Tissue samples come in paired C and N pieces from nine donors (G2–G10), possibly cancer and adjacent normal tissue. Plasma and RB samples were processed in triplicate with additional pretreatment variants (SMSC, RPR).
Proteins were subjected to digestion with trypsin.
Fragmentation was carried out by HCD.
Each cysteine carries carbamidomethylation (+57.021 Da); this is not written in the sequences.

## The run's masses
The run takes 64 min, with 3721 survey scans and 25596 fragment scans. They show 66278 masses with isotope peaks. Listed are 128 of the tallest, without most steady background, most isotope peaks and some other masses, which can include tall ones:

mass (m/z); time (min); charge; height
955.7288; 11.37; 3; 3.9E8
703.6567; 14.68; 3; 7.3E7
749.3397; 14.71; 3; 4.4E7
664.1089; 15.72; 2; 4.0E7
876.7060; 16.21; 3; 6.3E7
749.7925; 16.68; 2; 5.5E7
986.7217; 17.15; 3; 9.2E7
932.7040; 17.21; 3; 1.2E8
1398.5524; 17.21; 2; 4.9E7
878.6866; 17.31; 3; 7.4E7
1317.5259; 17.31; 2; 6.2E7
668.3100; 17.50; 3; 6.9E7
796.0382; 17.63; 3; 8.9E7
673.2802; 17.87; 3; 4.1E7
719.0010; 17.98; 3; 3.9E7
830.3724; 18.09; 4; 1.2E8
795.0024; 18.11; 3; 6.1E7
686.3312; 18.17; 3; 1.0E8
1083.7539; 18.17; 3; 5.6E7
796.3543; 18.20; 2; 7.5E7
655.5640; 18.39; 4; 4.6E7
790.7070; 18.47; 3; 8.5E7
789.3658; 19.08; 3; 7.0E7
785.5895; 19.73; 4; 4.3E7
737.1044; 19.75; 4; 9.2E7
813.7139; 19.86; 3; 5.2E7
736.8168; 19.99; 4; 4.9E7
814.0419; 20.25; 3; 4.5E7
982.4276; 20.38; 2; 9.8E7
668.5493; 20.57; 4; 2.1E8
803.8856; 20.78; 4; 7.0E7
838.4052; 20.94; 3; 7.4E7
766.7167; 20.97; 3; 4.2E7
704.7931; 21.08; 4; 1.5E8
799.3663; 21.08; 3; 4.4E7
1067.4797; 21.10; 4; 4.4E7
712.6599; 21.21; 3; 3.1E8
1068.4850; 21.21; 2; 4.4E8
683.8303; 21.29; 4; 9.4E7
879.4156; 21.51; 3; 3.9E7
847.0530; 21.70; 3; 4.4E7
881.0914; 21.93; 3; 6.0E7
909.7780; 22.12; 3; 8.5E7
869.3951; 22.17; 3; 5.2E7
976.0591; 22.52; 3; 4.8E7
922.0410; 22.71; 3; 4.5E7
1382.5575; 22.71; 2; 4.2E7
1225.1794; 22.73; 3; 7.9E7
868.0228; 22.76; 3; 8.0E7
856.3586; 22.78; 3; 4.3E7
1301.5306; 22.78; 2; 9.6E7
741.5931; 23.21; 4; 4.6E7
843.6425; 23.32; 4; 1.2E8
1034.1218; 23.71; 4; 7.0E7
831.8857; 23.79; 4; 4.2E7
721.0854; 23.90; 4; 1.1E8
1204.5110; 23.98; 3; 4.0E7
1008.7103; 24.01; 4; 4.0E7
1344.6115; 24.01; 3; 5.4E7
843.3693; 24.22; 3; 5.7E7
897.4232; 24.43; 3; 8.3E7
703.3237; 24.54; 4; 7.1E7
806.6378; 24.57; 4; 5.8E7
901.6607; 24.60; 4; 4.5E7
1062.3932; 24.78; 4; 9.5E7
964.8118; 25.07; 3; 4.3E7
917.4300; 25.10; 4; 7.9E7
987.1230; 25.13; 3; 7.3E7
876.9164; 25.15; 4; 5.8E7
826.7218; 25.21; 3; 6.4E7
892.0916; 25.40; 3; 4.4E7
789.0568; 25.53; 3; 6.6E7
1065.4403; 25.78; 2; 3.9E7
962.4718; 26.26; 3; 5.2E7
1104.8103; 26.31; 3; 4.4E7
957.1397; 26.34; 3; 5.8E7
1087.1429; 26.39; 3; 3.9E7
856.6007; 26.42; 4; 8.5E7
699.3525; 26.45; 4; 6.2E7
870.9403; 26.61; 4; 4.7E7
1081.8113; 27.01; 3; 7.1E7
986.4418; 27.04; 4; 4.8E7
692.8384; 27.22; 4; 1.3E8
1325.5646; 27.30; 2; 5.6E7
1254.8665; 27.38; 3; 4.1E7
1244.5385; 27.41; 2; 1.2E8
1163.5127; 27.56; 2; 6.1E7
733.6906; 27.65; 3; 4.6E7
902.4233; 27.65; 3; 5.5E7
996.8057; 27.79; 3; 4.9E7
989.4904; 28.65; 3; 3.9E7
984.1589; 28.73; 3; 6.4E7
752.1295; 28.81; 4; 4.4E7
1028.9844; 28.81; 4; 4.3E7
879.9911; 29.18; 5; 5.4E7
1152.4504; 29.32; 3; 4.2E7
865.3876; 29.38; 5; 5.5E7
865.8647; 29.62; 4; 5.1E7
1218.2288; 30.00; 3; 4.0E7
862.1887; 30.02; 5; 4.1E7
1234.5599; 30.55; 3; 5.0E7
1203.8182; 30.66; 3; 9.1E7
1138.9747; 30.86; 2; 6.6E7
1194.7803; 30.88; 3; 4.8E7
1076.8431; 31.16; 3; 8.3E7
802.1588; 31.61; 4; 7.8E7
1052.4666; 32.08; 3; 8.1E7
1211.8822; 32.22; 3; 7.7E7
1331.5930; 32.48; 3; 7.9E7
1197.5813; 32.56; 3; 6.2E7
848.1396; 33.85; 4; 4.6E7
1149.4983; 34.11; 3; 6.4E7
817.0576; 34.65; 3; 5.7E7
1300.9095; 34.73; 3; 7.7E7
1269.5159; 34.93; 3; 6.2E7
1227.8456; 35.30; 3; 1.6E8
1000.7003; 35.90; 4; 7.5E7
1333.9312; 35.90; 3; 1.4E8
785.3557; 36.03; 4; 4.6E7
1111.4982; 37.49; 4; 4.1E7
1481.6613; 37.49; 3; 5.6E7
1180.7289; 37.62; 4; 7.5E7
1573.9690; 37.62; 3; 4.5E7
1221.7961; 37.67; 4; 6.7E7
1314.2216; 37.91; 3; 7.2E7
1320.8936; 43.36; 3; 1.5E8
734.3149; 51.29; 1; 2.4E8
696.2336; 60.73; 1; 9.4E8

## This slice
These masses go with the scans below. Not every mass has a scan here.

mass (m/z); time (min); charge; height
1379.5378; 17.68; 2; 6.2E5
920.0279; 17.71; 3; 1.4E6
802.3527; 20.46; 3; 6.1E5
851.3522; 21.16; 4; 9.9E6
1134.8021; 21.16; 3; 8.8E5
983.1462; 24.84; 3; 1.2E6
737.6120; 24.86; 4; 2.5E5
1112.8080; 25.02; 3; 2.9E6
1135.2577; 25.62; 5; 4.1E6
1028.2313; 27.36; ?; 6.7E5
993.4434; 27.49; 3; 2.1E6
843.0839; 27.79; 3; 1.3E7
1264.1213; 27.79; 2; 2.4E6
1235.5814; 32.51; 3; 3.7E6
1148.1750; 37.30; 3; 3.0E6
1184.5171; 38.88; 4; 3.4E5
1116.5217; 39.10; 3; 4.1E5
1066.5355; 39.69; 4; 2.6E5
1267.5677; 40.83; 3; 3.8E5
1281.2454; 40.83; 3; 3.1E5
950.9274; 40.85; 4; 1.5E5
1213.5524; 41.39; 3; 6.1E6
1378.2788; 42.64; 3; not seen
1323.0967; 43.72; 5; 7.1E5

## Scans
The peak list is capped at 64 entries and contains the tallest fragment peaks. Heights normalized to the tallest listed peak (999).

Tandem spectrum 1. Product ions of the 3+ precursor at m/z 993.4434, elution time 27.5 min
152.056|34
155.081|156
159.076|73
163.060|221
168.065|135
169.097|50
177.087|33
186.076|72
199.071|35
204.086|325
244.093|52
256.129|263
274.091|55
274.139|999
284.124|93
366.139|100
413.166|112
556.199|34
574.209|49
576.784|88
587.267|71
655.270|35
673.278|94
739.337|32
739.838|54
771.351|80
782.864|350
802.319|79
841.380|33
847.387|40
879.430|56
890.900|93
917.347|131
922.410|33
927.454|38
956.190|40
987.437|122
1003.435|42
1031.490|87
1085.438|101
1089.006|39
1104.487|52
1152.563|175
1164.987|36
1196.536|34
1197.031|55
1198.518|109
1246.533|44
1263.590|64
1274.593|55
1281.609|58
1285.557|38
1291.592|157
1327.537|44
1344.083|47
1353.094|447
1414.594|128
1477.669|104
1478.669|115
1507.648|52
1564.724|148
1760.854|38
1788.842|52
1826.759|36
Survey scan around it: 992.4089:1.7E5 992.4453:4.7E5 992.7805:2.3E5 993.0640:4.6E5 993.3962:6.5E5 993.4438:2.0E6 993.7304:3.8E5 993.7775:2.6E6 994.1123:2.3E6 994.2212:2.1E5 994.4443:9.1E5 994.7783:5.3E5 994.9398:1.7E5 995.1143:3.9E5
Fragment ions:
y2 +GT 177.087
y3 +P 274.139
y6 +PSE 587.267
y8 +PS 771.351
y9 +R 927.454
y11 +PQ 1152.563
y11^2+ 576.784
y12 +E 1281.609
y15 +PGE 1564.724
y15^2+ 782.864
y16^2+ +E 847.387
y17^2+ +S 890.900
y20^2+ +PAL 1031.490
y21^2+ +D 1089.006
b6 574.209
b7 +V 673.278
b8 +E 802.319
b9 +D 917.347
b11 +PA 1085.438
b12 +L 1198.518
b13 +S 1285.557
b14 +E 1414.594
b18 1826.759
b21^2+ +PQR 1104.487
b23^2+ +PS 1196.536
b26^2+ +PSE 1353.094
y2-H2O 159.076
y3-H2O 256.129
y12-H2O 1263.590
b6-H2O 556.199
b7-H2O 655.270
b26-H2O^2+ 1344.083
p-H2O^3+ 987.437
internal PG 155.081
internal PA 169.097
internal DQ 244.093
internal DPA 284.124
internal EDPA 413.166
b23^2+ isotope 1197.031
Possible sequences:
#1 GGSEDQVEDPALSEPGEEPQRPSPSEPGT (prob. 0.99)

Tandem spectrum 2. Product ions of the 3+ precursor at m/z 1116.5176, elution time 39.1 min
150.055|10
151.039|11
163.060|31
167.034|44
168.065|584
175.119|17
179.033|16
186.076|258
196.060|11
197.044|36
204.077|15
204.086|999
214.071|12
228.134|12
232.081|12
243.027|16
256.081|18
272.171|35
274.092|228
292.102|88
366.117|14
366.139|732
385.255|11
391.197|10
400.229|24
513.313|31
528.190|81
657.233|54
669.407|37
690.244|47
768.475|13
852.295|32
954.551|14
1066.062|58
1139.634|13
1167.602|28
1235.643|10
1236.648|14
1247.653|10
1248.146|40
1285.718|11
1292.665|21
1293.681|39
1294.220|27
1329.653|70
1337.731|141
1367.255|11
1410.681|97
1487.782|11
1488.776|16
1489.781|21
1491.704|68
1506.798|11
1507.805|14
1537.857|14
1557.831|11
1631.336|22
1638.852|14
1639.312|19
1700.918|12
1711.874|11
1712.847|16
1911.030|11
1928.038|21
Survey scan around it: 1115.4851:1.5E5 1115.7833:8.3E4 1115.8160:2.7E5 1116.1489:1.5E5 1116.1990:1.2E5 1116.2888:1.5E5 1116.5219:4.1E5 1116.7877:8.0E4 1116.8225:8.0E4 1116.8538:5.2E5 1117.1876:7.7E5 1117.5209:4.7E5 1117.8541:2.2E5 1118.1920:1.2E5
Fragment ions:
y1 +R 175.119
y2 +P 272.171
y3 +L 385.255
y4 +Q 513.313
y6 +GV 669.407
y7 +V 768.475
y8 +W 954.551
y10 +GQ 1139.634
y12 +PT 1337.731
y14 +SL 1537.857
y15 +Y 1700.918
b2 +LN 228.134
b3 +Y 391.197
b15-H2O 1638.852
HexNAc-2H2O oxonium 168.065
HexNAc-H2O oxonium 186.076
HexNAc oxonium 204.086
HexHexNAc oxonium 366.139
Hex2HexNAc oxonium 528.190
Y1^2+ 1066.062
Y2^2+ 1167.602
Y4^2+ 1329.653
Y5^2+ 1410.681
Y0 1928.038
Possible sequences:
#1 LNYSLPTGQWVGVQLPR with an N-glycan of about 1419 Da, composition not settled (prob. 0.90)

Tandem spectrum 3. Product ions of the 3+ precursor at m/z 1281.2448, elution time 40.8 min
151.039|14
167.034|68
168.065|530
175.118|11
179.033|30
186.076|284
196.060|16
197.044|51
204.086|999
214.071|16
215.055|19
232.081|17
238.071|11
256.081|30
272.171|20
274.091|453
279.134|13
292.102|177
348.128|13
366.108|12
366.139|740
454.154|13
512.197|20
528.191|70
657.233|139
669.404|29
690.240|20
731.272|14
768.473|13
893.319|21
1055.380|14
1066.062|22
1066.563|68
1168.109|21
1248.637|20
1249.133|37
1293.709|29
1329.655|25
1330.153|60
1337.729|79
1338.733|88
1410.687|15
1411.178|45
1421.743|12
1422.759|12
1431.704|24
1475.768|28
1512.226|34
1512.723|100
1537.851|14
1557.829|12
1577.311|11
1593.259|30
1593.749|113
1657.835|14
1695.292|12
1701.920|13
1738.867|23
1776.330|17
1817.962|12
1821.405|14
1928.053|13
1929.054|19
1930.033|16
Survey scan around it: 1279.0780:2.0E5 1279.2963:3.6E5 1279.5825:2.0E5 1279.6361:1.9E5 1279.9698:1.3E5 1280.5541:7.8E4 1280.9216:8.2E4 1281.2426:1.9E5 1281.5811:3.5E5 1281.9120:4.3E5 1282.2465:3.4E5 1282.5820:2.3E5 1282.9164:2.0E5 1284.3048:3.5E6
Fragment ions:
y1 +R 175.118
y2 +P 272.171
y6 669.404
y7 +V 768.473
y12 1337.729
y14 +SL 1537.851
HexNAc-2H2O oxonium 168.065
HexNAc-H2O oxonium 186.076
HexNAc oxonium 204.086
NeuAc-H2O oxonium 274.091
NeuAc oxonium 292.102
HexHexNAc oxonium 366.139
Hex2HexNAc oxonium 528.191
HexHexNAcNeuAc oxonium 657.233
Y1^2+ 1066.062
Y3^2+ 1248.637
Y4^2+ 1329.655
Y5^2+ 1410.687
Y0 1928.053
Y3^2+ isotope 1249.133
Y4^2+ isotope 1330.153
y12 isotope 1338.733
Y5^2+ isotope 1411.178
Y0 isotope 1929.054
Possible sequences:
#1 LNYSLPTGQWVGVQLPR plus an N-glycan near 1914 Da; its composition is open (prob. 0.90)

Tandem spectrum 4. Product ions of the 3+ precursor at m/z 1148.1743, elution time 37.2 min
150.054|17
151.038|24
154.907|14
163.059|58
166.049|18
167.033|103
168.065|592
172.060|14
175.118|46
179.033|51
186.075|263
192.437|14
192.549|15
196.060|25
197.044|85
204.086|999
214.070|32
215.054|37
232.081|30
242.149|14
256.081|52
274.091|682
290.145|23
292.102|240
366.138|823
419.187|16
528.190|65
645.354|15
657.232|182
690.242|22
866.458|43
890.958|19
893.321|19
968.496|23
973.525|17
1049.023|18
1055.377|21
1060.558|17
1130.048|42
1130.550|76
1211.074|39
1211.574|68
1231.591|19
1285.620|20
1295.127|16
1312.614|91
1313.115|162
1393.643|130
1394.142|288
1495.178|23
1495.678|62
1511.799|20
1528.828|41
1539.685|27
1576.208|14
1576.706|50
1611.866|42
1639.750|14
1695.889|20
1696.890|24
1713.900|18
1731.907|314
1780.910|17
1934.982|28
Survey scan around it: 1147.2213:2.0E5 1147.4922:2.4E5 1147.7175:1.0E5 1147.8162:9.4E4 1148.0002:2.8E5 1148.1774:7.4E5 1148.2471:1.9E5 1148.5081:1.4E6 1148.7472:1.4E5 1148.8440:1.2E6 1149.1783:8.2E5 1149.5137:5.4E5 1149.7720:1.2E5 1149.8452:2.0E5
Fragment ions:
y1 +R 175.118
y2 +D 290.145
y3 +E 419.187
y5 +LL 645.354
y8 +SLQ 973.525
y9 +S 1060.558
b3 +LGA 242.149
HexNAc-2H2O oxonium 168.065
HexNAc-H2O oxonium 186.075
HexNAc oxonium 204.086
NeuAc-H2O oxonium 274.091
NeuAc oxonium 292.102
HexHexNAc oxonium 366.138
Hex2HexNAc oxonium 528.190
HexHexNAcNeuAc oxonium 657.232
Y3^2+ 1049.023
Y4^2+ 1130.048
Y5^2+ 1211.074
Y0 1528.828
Y1 1731.907
Y2 1934.982
Y4^2+ isotope 1130.550
Y5^2+ isotope 1211.574
Possible sequences:
#1 LGALN(+1913.68)SSLQLLEDR (prob. 0.90)

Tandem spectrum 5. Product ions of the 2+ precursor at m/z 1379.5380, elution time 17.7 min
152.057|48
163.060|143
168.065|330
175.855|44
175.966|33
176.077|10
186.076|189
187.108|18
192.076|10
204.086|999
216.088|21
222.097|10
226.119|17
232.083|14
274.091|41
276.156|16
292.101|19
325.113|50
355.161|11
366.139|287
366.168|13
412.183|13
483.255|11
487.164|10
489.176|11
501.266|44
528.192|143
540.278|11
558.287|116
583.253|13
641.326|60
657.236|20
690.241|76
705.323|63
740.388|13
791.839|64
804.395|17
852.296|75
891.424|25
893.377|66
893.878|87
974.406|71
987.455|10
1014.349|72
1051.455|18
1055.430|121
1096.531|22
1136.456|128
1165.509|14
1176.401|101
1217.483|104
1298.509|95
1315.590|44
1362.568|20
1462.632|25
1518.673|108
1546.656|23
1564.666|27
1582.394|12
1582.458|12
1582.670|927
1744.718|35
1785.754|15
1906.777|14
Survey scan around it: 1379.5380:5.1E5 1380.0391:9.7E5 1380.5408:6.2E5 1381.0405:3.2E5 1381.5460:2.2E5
Fragment ions:
y2 +EK 276.156
y4 +PQ 501.266
y5 +G 558.287
y6 +M(+15.99) 705.323
y7 +V 804.395
y8 +S 891.424
y9 +C 1051.455
y10 +N 1165.509
y10^2+ 583.253
b4 489.176
y4-H2O 483.255
y5-H2O 540.278
y6-CH4SO 641.326
y9-CH4SO 987.455
a2 187.108
HexNAc-2H2O oxonium 168.065
HexNAc-H2O oxonium 186.076
HexNAc oxonium 204.086
HexHexNAc oxonium 366.139
Hex2HexNAc oxonium 528.192
Y1^2+ 791.839
Y2^2+ 893.377
Y3^2+ 974.406
Y4^2+ 1055.430
Y5^2+ 1136.456
Y1 1582.670
Y2 1785.754
internal PQ 226.119
internal PQE 355.161
internal GPQE 412.183
Y2^2+ isotope 893.878
Possible sequences:
#1 DVNCSVM(+15.99)GPQEK carrying about 1378 Da of N-glycan of unsettled composition (prob. 0.90)

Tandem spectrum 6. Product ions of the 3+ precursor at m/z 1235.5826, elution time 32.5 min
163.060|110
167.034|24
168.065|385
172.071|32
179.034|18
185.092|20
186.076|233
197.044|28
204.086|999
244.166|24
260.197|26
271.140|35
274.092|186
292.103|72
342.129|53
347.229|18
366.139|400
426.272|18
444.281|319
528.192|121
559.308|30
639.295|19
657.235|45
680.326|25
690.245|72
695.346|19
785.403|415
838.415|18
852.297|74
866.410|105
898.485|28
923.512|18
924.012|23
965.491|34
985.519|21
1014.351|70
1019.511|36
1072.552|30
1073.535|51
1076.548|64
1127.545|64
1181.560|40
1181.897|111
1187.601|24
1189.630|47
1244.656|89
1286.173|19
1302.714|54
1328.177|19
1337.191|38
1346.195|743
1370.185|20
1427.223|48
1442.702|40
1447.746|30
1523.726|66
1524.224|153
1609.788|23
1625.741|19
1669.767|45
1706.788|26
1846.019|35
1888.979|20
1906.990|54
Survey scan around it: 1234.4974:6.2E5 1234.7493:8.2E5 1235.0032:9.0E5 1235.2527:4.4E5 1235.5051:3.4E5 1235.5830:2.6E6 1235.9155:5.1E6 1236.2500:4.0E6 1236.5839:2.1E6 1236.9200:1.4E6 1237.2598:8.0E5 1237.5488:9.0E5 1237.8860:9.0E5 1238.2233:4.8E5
Fragment ions:
y2 +IK 260.197
y3 +S 347.229
y4 +P 444.281
y5 +D 559.308
y7 +PE 785.403
y8 +I 898.485
y9 +S 985.519
y10 +S 1072.552
b2 +GN 172.071
b3 +V 271.140
b7 695.346
b9 +GN 866.410
b11 +PI 1076.548
b12 +L 1189.630
b13 +L 1302.714
y4-H2O 426.272
a9 838.415
HexNAc-2H2O oxonium 168.065
HexNAc-H2O oxonium 186.076
HexNAc oxonium 204.086
HexHexNAc oxonium 366.139
Hex2HexNAc oxonium 528.192
Y3^3+ 1019.511
Y4^3+ 1073.535
Y5^3+ 1127.545
Y0^2+ 1244.656
Y1^2+ 1346.195
Y4^2+ 1609.788
internal PS 185.092
internal PED 342.129
internal PEDPSI 639.295
Possible sequences:
#1 GNVISSHGNPILLNSSIPEDPSIK with an N-glycan of about 1216 Da, composition not settled (prob. 0.90)

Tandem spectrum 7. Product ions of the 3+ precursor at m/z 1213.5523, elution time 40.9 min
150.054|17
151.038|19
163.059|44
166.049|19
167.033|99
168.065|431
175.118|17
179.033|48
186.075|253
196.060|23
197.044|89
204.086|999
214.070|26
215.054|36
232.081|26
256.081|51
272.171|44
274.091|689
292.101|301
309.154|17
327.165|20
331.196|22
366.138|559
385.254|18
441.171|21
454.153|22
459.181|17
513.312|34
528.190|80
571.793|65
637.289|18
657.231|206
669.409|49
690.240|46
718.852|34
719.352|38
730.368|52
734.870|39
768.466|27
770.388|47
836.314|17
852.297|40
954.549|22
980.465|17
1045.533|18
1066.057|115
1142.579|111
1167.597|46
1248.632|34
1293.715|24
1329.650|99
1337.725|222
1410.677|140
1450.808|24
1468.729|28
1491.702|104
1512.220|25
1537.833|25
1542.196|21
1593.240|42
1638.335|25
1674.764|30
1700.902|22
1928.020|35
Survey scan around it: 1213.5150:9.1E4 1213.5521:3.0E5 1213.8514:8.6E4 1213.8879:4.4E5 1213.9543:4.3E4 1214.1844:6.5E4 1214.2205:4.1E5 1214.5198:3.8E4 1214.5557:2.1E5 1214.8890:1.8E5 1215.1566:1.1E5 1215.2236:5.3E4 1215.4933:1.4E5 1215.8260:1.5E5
Fragment ions:
y1 +R 175.118
y2 +P 272.171
y3 +L 385.254
y4 +Q 513.312
y7 +VGV 768.466
y8 +W 954.549
y12 1337.725
y13 +L 1450.808
y14 +S 1537.833
y15 +Y 1700.902
HexNAc-2H2O oxonium 168.065
HexNAc-H2O oxonium 186.075
HexNAc oxonium 204.086
NeuAc-H2O oxonium 274.091
NeuAc oxonium 292.101
HexHexNAc oxonium 366.138
Hex2HexNAc oxonium 528.190
HexHexNAcNeuAc oxonium 657.231
Y1^2+ 1066.057
Y2^2+ 1167.597
Y3^2+ 1248.632
Y4^2+ 1329.650
Y5^2+ 1410.677
Y0 1928.020
Possible sequences:
#1 LN(+1710.60)YSLPTGQWVGVQLPR (prob. 0.90)

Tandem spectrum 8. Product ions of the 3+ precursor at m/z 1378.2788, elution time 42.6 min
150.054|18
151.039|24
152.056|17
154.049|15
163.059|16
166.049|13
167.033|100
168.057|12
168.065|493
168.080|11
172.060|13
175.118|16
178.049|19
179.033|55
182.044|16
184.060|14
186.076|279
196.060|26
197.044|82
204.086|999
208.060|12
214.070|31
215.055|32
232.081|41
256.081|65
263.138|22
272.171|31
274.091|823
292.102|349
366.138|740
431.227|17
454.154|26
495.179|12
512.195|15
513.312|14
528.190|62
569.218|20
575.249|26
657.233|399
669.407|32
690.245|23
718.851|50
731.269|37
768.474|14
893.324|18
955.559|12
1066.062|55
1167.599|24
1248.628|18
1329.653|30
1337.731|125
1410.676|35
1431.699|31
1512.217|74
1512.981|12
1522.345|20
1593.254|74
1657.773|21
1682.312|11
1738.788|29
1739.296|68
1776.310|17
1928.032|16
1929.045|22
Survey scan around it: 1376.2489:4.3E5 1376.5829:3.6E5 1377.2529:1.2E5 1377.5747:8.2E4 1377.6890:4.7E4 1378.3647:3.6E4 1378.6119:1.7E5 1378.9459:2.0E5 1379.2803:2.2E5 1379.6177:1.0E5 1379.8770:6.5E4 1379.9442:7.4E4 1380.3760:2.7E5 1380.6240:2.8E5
Fragment ions:
y1 +R 175.118
y2 +P 272.171
y4 +QL 513.312
y6 +GV 669.407
y7 +V 768.474
y12 1337.731
HexNAc-2H2O oxonium 168.065
HexNAc-H2O oxonium 186.076
HexNAc oxonium 204.086
NeuAc-H2O oxonium 274.091
NeuAc oxonium 292.102
HexHexNAc oxonium 366.138
Hex2HexNAc oxonium 528.190
HexHexNAcNeuAc oxonium 657.233
Y1^2+ 1066.062
Y2^2+ 1167.599
Y3^2+ 1248.628
Y4^2+ 1329.653
Y5^2+ 1410.676
Y0 1928.032
Y0 isotope 1929.045
Possible sequences:
#1 LNYSLPTGQWVGVQLPR carrying about 2205 Da of N-glycan of unsettled composition (prob. 0.90)

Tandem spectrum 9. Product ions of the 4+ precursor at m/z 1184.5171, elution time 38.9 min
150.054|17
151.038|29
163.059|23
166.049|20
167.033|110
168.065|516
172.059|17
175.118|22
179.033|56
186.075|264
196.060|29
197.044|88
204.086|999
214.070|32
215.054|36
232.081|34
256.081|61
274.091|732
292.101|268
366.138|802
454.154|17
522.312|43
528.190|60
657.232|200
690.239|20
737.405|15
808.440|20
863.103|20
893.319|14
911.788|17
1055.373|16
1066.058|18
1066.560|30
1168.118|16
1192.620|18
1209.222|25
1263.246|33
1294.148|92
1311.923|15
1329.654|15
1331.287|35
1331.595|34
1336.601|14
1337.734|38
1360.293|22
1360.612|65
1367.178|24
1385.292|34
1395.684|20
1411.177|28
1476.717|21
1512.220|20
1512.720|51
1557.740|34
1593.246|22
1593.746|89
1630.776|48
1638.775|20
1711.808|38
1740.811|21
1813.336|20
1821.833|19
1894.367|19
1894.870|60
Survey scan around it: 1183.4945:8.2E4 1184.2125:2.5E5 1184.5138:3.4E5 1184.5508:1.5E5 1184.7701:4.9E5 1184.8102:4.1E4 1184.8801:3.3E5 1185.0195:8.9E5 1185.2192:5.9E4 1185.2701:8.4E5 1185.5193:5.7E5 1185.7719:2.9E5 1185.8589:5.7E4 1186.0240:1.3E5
Fragment ions: no ion series assigned
Possible sequences: unidentified

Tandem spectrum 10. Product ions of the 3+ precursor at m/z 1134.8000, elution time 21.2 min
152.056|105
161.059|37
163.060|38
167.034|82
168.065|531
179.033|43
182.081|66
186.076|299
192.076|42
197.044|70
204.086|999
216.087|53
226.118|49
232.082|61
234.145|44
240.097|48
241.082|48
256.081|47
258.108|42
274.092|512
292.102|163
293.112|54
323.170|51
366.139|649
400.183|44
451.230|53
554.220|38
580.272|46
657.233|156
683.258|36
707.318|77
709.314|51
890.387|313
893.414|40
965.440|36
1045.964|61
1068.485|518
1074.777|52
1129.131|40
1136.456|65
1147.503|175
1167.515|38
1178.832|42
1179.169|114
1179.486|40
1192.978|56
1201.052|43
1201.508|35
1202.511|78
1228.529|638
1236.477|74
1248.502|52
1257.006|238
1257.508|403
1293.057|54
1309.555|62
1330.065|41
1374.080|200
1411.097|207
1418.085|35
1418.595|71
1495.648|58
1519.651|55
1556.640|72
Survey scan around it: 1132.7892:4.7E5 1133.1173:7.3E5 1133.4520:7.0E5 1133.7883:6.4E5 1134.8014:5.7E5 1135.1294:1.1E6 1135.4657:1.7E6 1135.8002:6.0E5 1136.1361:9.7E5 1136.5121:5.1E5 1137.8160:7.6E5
Fragment ions:
y1 +Y 182.081
y7 890.387
b5 554.220
b6 +E 683.258
b11 1236.477
b21^2+ 1192.978
b22^2+ +Q 1257.006
b25^2+ +PPQ 1418.085
y2-H2O 293.112
b22-NH3^2+ 1248.502
p-NH3^3+ 1129.131
b22^2+ isotope 1257.508
b25^2+ isotope 1418.595
Possible sequences:
#1 ASEEHEGHTEEPEAEEQAHEQQPPQQEEY (prob. 0.90)

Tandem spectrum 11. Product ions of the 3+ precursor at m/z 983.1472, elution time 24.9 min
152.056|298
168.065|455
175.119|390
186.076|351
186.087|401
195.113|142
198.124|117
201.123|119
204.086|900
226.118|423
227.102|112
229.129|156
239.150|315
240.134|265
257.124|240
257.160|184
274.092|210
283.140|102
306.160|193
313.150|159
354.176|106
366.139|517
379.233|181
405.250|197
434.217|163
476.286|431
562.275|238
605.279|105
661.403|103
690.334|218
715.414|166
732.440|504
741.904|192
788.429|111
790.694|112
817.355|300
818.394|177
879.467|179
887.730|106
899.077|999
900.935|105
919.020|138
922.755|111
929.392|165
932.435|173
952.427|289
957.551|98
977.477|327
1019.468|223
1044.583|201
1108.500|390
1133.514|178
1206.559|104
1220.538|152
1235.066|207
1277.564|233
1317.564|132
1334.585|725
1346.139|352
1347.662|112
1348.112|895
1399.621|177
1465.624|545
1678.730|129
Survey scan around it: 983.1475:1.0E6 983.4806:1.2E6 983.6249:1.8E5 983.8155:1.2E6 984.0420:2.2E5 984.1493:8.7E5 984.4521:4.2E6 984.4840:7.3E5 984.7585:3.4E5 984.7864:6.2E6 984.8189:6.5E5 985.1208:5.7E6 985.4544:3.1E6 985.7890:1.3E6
Fragment ions:
y1 +R 175.119
y2 +M 306.160
y3 +Q 434.217
y4 +Q 562.275
y5 +Q 690.334
y6 +Q 818.394
y7 +N 932.435
y8 +S 1019.468
y9 +N 1133.514
y10 +S 1220.538
y11 +G 1277.564
y12 +G 1334.585
y13 +M 1465.624
y16 +GGV 1678.730
y18^2+ +PQ 952.427
y21^2+ +PQS 1108.500
y26^2+ 1346.139
b2 +KQ 257.160
b6 661.403
b7 +A 732.440
b9 +PQ 957.551
b10 +S 1044.583
b15^2+ 741.904
y12-NH3 1317.564
b2-H2O 239.150
b2-NH3 240.134
b7-NH3 715.414
p-NH3^3+ 977.477
internal QG 186.087
internal PP 195.113
internal QP-CO 198.124
internal QP 226.118
internal QQ-CO 229.129
internal QQ 257.124
internal PQG 283.140
internal PQS 313.150
internal PPLA 379.233
internal PPPL 405.250
internal PPPLA 476.286
Possible sequences:
#1 KQPPPLAPQSPQGGVMGGSNSNQQQQMR (prob. 0.99)

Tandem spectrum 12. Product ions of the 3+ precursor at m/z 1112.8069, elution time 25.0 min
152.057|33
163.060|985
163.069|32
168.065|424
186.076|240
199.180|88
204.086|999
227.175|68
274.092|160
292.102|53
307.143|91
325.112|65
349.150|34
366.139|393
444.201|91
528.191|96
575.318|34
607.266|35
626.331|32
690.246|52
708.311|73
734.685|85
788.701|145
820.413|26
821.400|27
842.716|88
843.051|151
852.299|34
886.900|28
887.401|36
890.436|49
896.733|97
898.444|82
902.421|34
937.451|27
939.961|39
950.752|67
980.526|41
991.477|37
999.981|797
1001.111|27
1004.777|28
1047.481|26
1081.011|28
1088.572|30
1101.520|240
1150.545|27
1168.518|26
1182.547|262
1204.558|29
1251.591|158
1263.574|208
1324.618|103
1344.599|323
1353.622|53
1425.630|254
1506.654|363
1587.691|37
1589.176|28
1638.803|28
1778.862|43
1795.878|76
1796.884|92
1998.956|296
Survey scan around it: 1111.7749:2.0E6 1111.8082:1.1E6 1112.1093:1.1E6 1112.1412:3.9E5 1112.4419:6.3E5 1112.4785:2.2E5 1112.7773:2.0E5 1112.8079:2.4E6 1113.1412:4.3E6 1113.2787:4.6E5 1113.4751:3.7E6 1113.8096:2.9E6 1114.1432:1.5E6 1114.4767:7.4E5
Fragment ions:
y2 +CK 307.143
y3 +H 444.201
y4 +Y 607.266
y5 +T 708.311
y6 +I 821.400
b2 +LL 227.175
b5 +ANY 575.318
b10 1088.572
a2 199.180
HexNAc-2H2O oxonium 168.065
HexNAc-H2O oxonium 186.076
HexNAc oxonium 204.086
HexHexNAc oxonium 366.139
Hex2HexNAc oxonium 528.191
Y2^3+ 734.685
Y3^3+ 788.701
Y4^3+ 842.716
Y5^3+ 896.733
Y0^2+ 898.444
Y1^2+ 999.981
Y2^2+ 1101.520
Y3^2+ 1182.547
Y4^2+ 1263.574
Y5^2+ 1344.599
Y0 1795.878
Y1 1998.956
internal ANY 349.150
Y4^3+ isotope 843.051
Y0 isotope 1796.884
Possible sequences:
#1 LLANYASQNITYHCK with an N-glycan of about 1541 Da, composition not settled (prob. 0.90)

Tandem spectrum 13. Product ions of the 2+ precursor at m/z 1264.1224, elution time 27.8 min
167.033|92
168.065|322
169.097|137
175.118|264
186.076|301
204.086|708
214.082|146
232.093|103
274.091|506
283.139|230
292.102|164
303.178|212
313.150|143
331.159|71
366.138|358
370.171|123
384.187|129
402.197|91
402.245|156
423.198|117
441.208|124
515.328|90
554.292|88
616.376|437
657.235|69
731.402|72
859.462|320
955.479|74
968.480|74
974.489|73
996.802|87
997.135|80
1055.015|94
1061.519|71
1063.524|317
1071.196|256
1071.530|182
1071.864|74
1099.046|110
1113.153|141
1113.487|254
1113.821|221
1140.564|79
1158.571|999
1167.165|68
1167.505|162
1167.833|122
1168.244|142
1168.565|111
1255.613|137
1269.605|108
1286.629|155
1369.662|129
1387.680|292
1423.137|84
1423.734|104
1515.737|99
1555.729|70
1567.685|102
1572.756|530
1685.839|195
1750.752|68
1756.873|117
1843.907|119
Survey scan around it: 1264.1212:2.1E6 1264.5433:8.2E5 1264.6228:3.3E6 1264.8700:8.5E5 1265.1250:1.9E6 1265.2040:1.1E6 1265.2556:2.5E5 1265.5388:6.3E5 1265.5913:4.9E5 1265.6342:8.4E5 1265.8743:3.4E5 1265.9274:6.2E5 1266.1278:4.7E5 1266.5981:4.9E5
Fragment ions:
y1 +R 175.118
y2 +Q 303.178
y3 +V 402.245
y4 +L 515.328
y5 +T 616.376
y6 +D 731.402
y7 +Q 859.462
y8 +D 974.489
y9 +S 1061.519
y10 +P 1158.571
y11 +Q 1286.629
y12 +T 1387.680
y13 +Q 1515.737
y14 +G 1572.756
y15 +L 1685.839
y16 +A 1756.873
y17 +S 1843.907
y20^2+ +PAN 1063.524
y21^2+ +A 1099.046
b3 +SGS 232.093
b4 +V 331.159
b5 +A 402.197
b11 955.479
b13 +GQ 1140.564
b15 +TQ 1369.662
y11-NH3 1269.605
y14-NH3 1555.729
y20-NH3^2+ 1055.015
b3-H2O 214.082
b4-H2O 313.150
b5-H2O 384.187
p-NH3^2+ 1255.613
internal AP 169.097
internal PAN 283.139
internal PANS 370.171
internal PANSA 441.208
internal PANSAL 554.292
Possible sequences:
#1 SGSVAPANSALGQTQPSDQDTLVQR (prob. 0.99)

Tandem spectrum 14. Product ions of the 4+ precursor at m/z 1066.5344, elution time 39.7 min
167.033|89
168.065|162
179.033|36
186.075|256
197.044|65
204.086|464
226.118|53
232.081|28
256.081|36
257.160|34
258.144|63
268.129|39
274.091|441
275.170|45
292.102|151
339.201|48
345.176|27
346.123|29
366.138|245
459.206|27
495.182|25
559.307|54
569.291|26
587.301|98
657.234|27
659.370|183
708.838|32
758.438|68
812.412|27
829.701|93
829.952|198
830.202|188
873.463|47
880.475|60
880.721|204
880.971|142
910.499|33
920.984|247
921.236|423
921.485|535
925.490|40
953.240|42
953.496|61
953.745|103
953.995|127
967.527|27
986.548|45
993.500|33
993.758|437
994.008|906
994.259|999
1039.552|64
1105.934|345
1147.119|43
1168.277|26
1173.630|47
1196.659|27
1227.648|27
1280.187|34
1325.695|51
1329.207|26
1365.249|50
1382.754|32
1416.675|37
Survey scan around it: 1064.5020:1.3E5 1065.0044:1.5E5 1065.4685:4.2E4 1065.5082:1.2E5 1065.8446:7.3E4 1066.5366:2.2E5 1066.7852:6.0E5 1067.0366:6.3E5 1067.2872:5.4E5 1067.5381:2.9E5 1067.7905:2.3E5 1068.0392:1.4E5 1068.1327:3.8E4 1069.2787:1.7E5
Fragment ions: no ion series assigned
Possible sequences: unidentified

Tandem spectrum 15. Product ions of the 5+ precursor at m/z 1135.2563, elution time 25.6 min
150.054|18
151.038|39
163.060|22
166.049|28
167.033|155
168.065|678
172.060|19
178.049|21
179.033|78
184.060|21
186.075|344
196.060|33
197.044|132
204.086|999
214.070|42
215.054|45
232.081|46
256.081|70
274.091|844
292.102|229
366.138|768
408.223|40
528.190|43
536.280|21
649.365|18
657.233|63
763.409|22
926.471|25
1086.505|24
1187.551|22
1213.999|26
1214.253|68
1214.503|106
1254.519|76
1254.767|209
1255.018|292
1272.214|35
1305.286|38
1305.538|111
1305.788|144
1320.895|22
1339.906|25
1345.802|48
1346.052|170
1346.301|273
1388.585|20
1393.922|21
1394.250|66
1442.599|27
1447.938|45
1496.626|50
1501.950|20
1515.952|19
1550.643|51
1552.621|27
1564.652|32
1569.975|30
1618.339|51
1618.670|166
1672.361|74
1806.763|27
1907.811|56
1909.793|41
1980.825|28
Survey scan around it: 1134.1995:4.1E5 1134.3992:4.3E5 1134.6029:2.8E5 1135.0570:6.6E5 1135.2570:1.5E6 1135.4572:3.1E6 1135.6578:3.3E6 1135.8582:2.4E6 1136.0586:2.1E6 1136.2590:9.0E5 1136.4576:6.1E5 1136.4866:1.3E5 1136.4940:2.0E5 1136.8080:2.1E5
Fragment ions: no ion series assigned
Possible sequences: not identified

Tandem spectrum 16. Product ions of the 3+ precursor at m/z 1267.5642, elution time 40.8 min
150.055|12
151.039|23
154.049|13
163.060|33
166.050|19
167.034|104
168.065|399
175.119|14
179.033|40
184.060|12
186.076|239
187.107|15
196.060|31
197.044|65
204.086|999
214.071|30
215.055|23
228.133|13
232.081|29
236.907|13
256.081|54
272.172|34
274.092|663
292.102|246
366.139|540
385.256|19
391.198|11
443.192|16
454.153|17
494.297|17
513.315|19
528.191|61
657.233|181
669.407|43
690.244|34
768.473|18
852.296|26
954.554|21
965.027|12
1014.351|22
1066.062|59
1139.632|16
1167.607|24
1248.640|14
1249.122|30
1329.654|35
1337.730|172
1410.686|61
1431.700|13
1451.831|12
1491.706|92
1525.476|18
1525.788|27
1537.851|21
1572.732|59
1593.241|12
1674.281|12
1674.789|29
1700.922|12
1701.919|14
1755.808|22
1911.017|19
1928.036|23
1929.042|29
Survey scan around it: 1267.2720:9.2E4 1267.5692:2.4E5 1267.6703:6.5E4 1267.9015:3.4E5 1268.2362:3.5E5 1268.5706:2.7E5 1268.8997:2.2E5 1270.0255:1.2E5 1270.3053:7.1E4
Fragment ions:
y1 +R 175.119
y2 +P 272.172
y3 +L 385.256
y4 +Q 513.315
y6 +GV 669.407
y7 +V 768.473
y8 +W 954.554
y10 +GQ 1139.632
y12 +PT 1337.730
y14 +SL 1537.851
y15 +Y 1700.922
b2 +LN 228.133
b3 +Y 391.198
b14-H2O 1525.788
HexNAc-2H2O oxonium 168.065
HexNAc-H2O oxonium 186.076
HexNAc oxonium 204.086
NeuAc-H2O oxonium 274.092
NeuAc oxonium 292.102
HexHexNAc oxonium 366.139
Hex2HexNAc oxonium 528.191
HexHexNAcNeuAc oxonium 657.233
Y1^2+ 1066.062
Y2^2+ 1167.607
Y3^2+ 1248.640
Y4^2+ 1329.654
Y5^2+ 1410.686
Y0 1928.036
y15 isotope 1701.919
Y0 isotope 1929.042
Possible sequences:
#1 LN(+1872.65)YSLPTGQWVGVQLPR (prob. 0.90)

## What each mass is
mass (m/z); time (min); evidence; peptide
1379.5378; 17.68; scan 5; DVNCSVM(+15.99)GPQEK, glycosylated (about 1378 Da of glycan, composition uncertain)
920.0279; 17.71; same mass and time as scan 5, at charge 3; DVNCSVM(+15.99)GPQEK with an N-glycan of about 1378 Da, composition not settled
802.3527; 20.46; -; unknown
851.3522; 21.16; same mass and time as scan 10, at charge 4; ASEEHEGHTEEPEAEEQAHEQQPPQQEEY
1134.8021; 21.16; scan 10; ASEEHEGHTEEPEAEEQAHEQQPPQQEEY
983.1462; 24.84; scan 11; KQPPPLAPQSPQGGVMGGSNSNQQQQMR
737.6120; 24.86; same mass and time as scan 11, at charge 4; KQPPPLAPQSPQGGVMGGSNSNQQQQMR
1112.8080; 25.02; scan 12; LLANYASQNITYHCK plus an N-glycan near 1541 Da; its composition is open
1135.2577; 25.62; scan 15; unknown
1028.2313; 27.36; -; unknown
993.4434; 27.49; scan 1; GGSEDQVEDPALSEPGEEPQRPSPSEPGT
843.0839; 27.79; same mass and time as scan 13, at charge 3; SGSVAPANSALGQTQPSDQDTLVQR
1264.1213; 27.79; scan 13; SGSVAPANSALGQTQPSDQDTLVQR
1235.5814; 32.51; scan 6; GNVISSHGNPILLNSSIPEDPSIK with an N-glycan of about 1216 Da, composition not settled
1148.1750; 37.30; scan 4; LGALN(+1913.68)SSLQLLEDR
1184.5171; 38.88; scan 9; unknown
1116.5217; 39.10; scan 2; LNYSLPTGQWVGVQLPR plus an N-glycan near 1419 Da; its composition is open
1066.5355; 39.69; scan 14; unknown
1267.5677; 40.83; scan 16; LN(+1872.65)YSLPTGQWVGVQLPR
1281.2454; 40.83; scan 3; LNYSLPTGQWVGVQLPR, glycosylated (about 1914 Da of glycan, composition uncertain)
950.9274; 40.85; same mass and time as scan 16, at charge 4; LN(+1872.65)YSLPTGQWVGVQLPR
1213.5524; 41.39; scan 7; LN(+1710.60)YSLPTGQWVGVQLPR
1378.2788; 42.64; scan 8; LNYSLPTGQWVGVQLPR, glycosylated (about 2205 Da of glycan, composition uncertain)
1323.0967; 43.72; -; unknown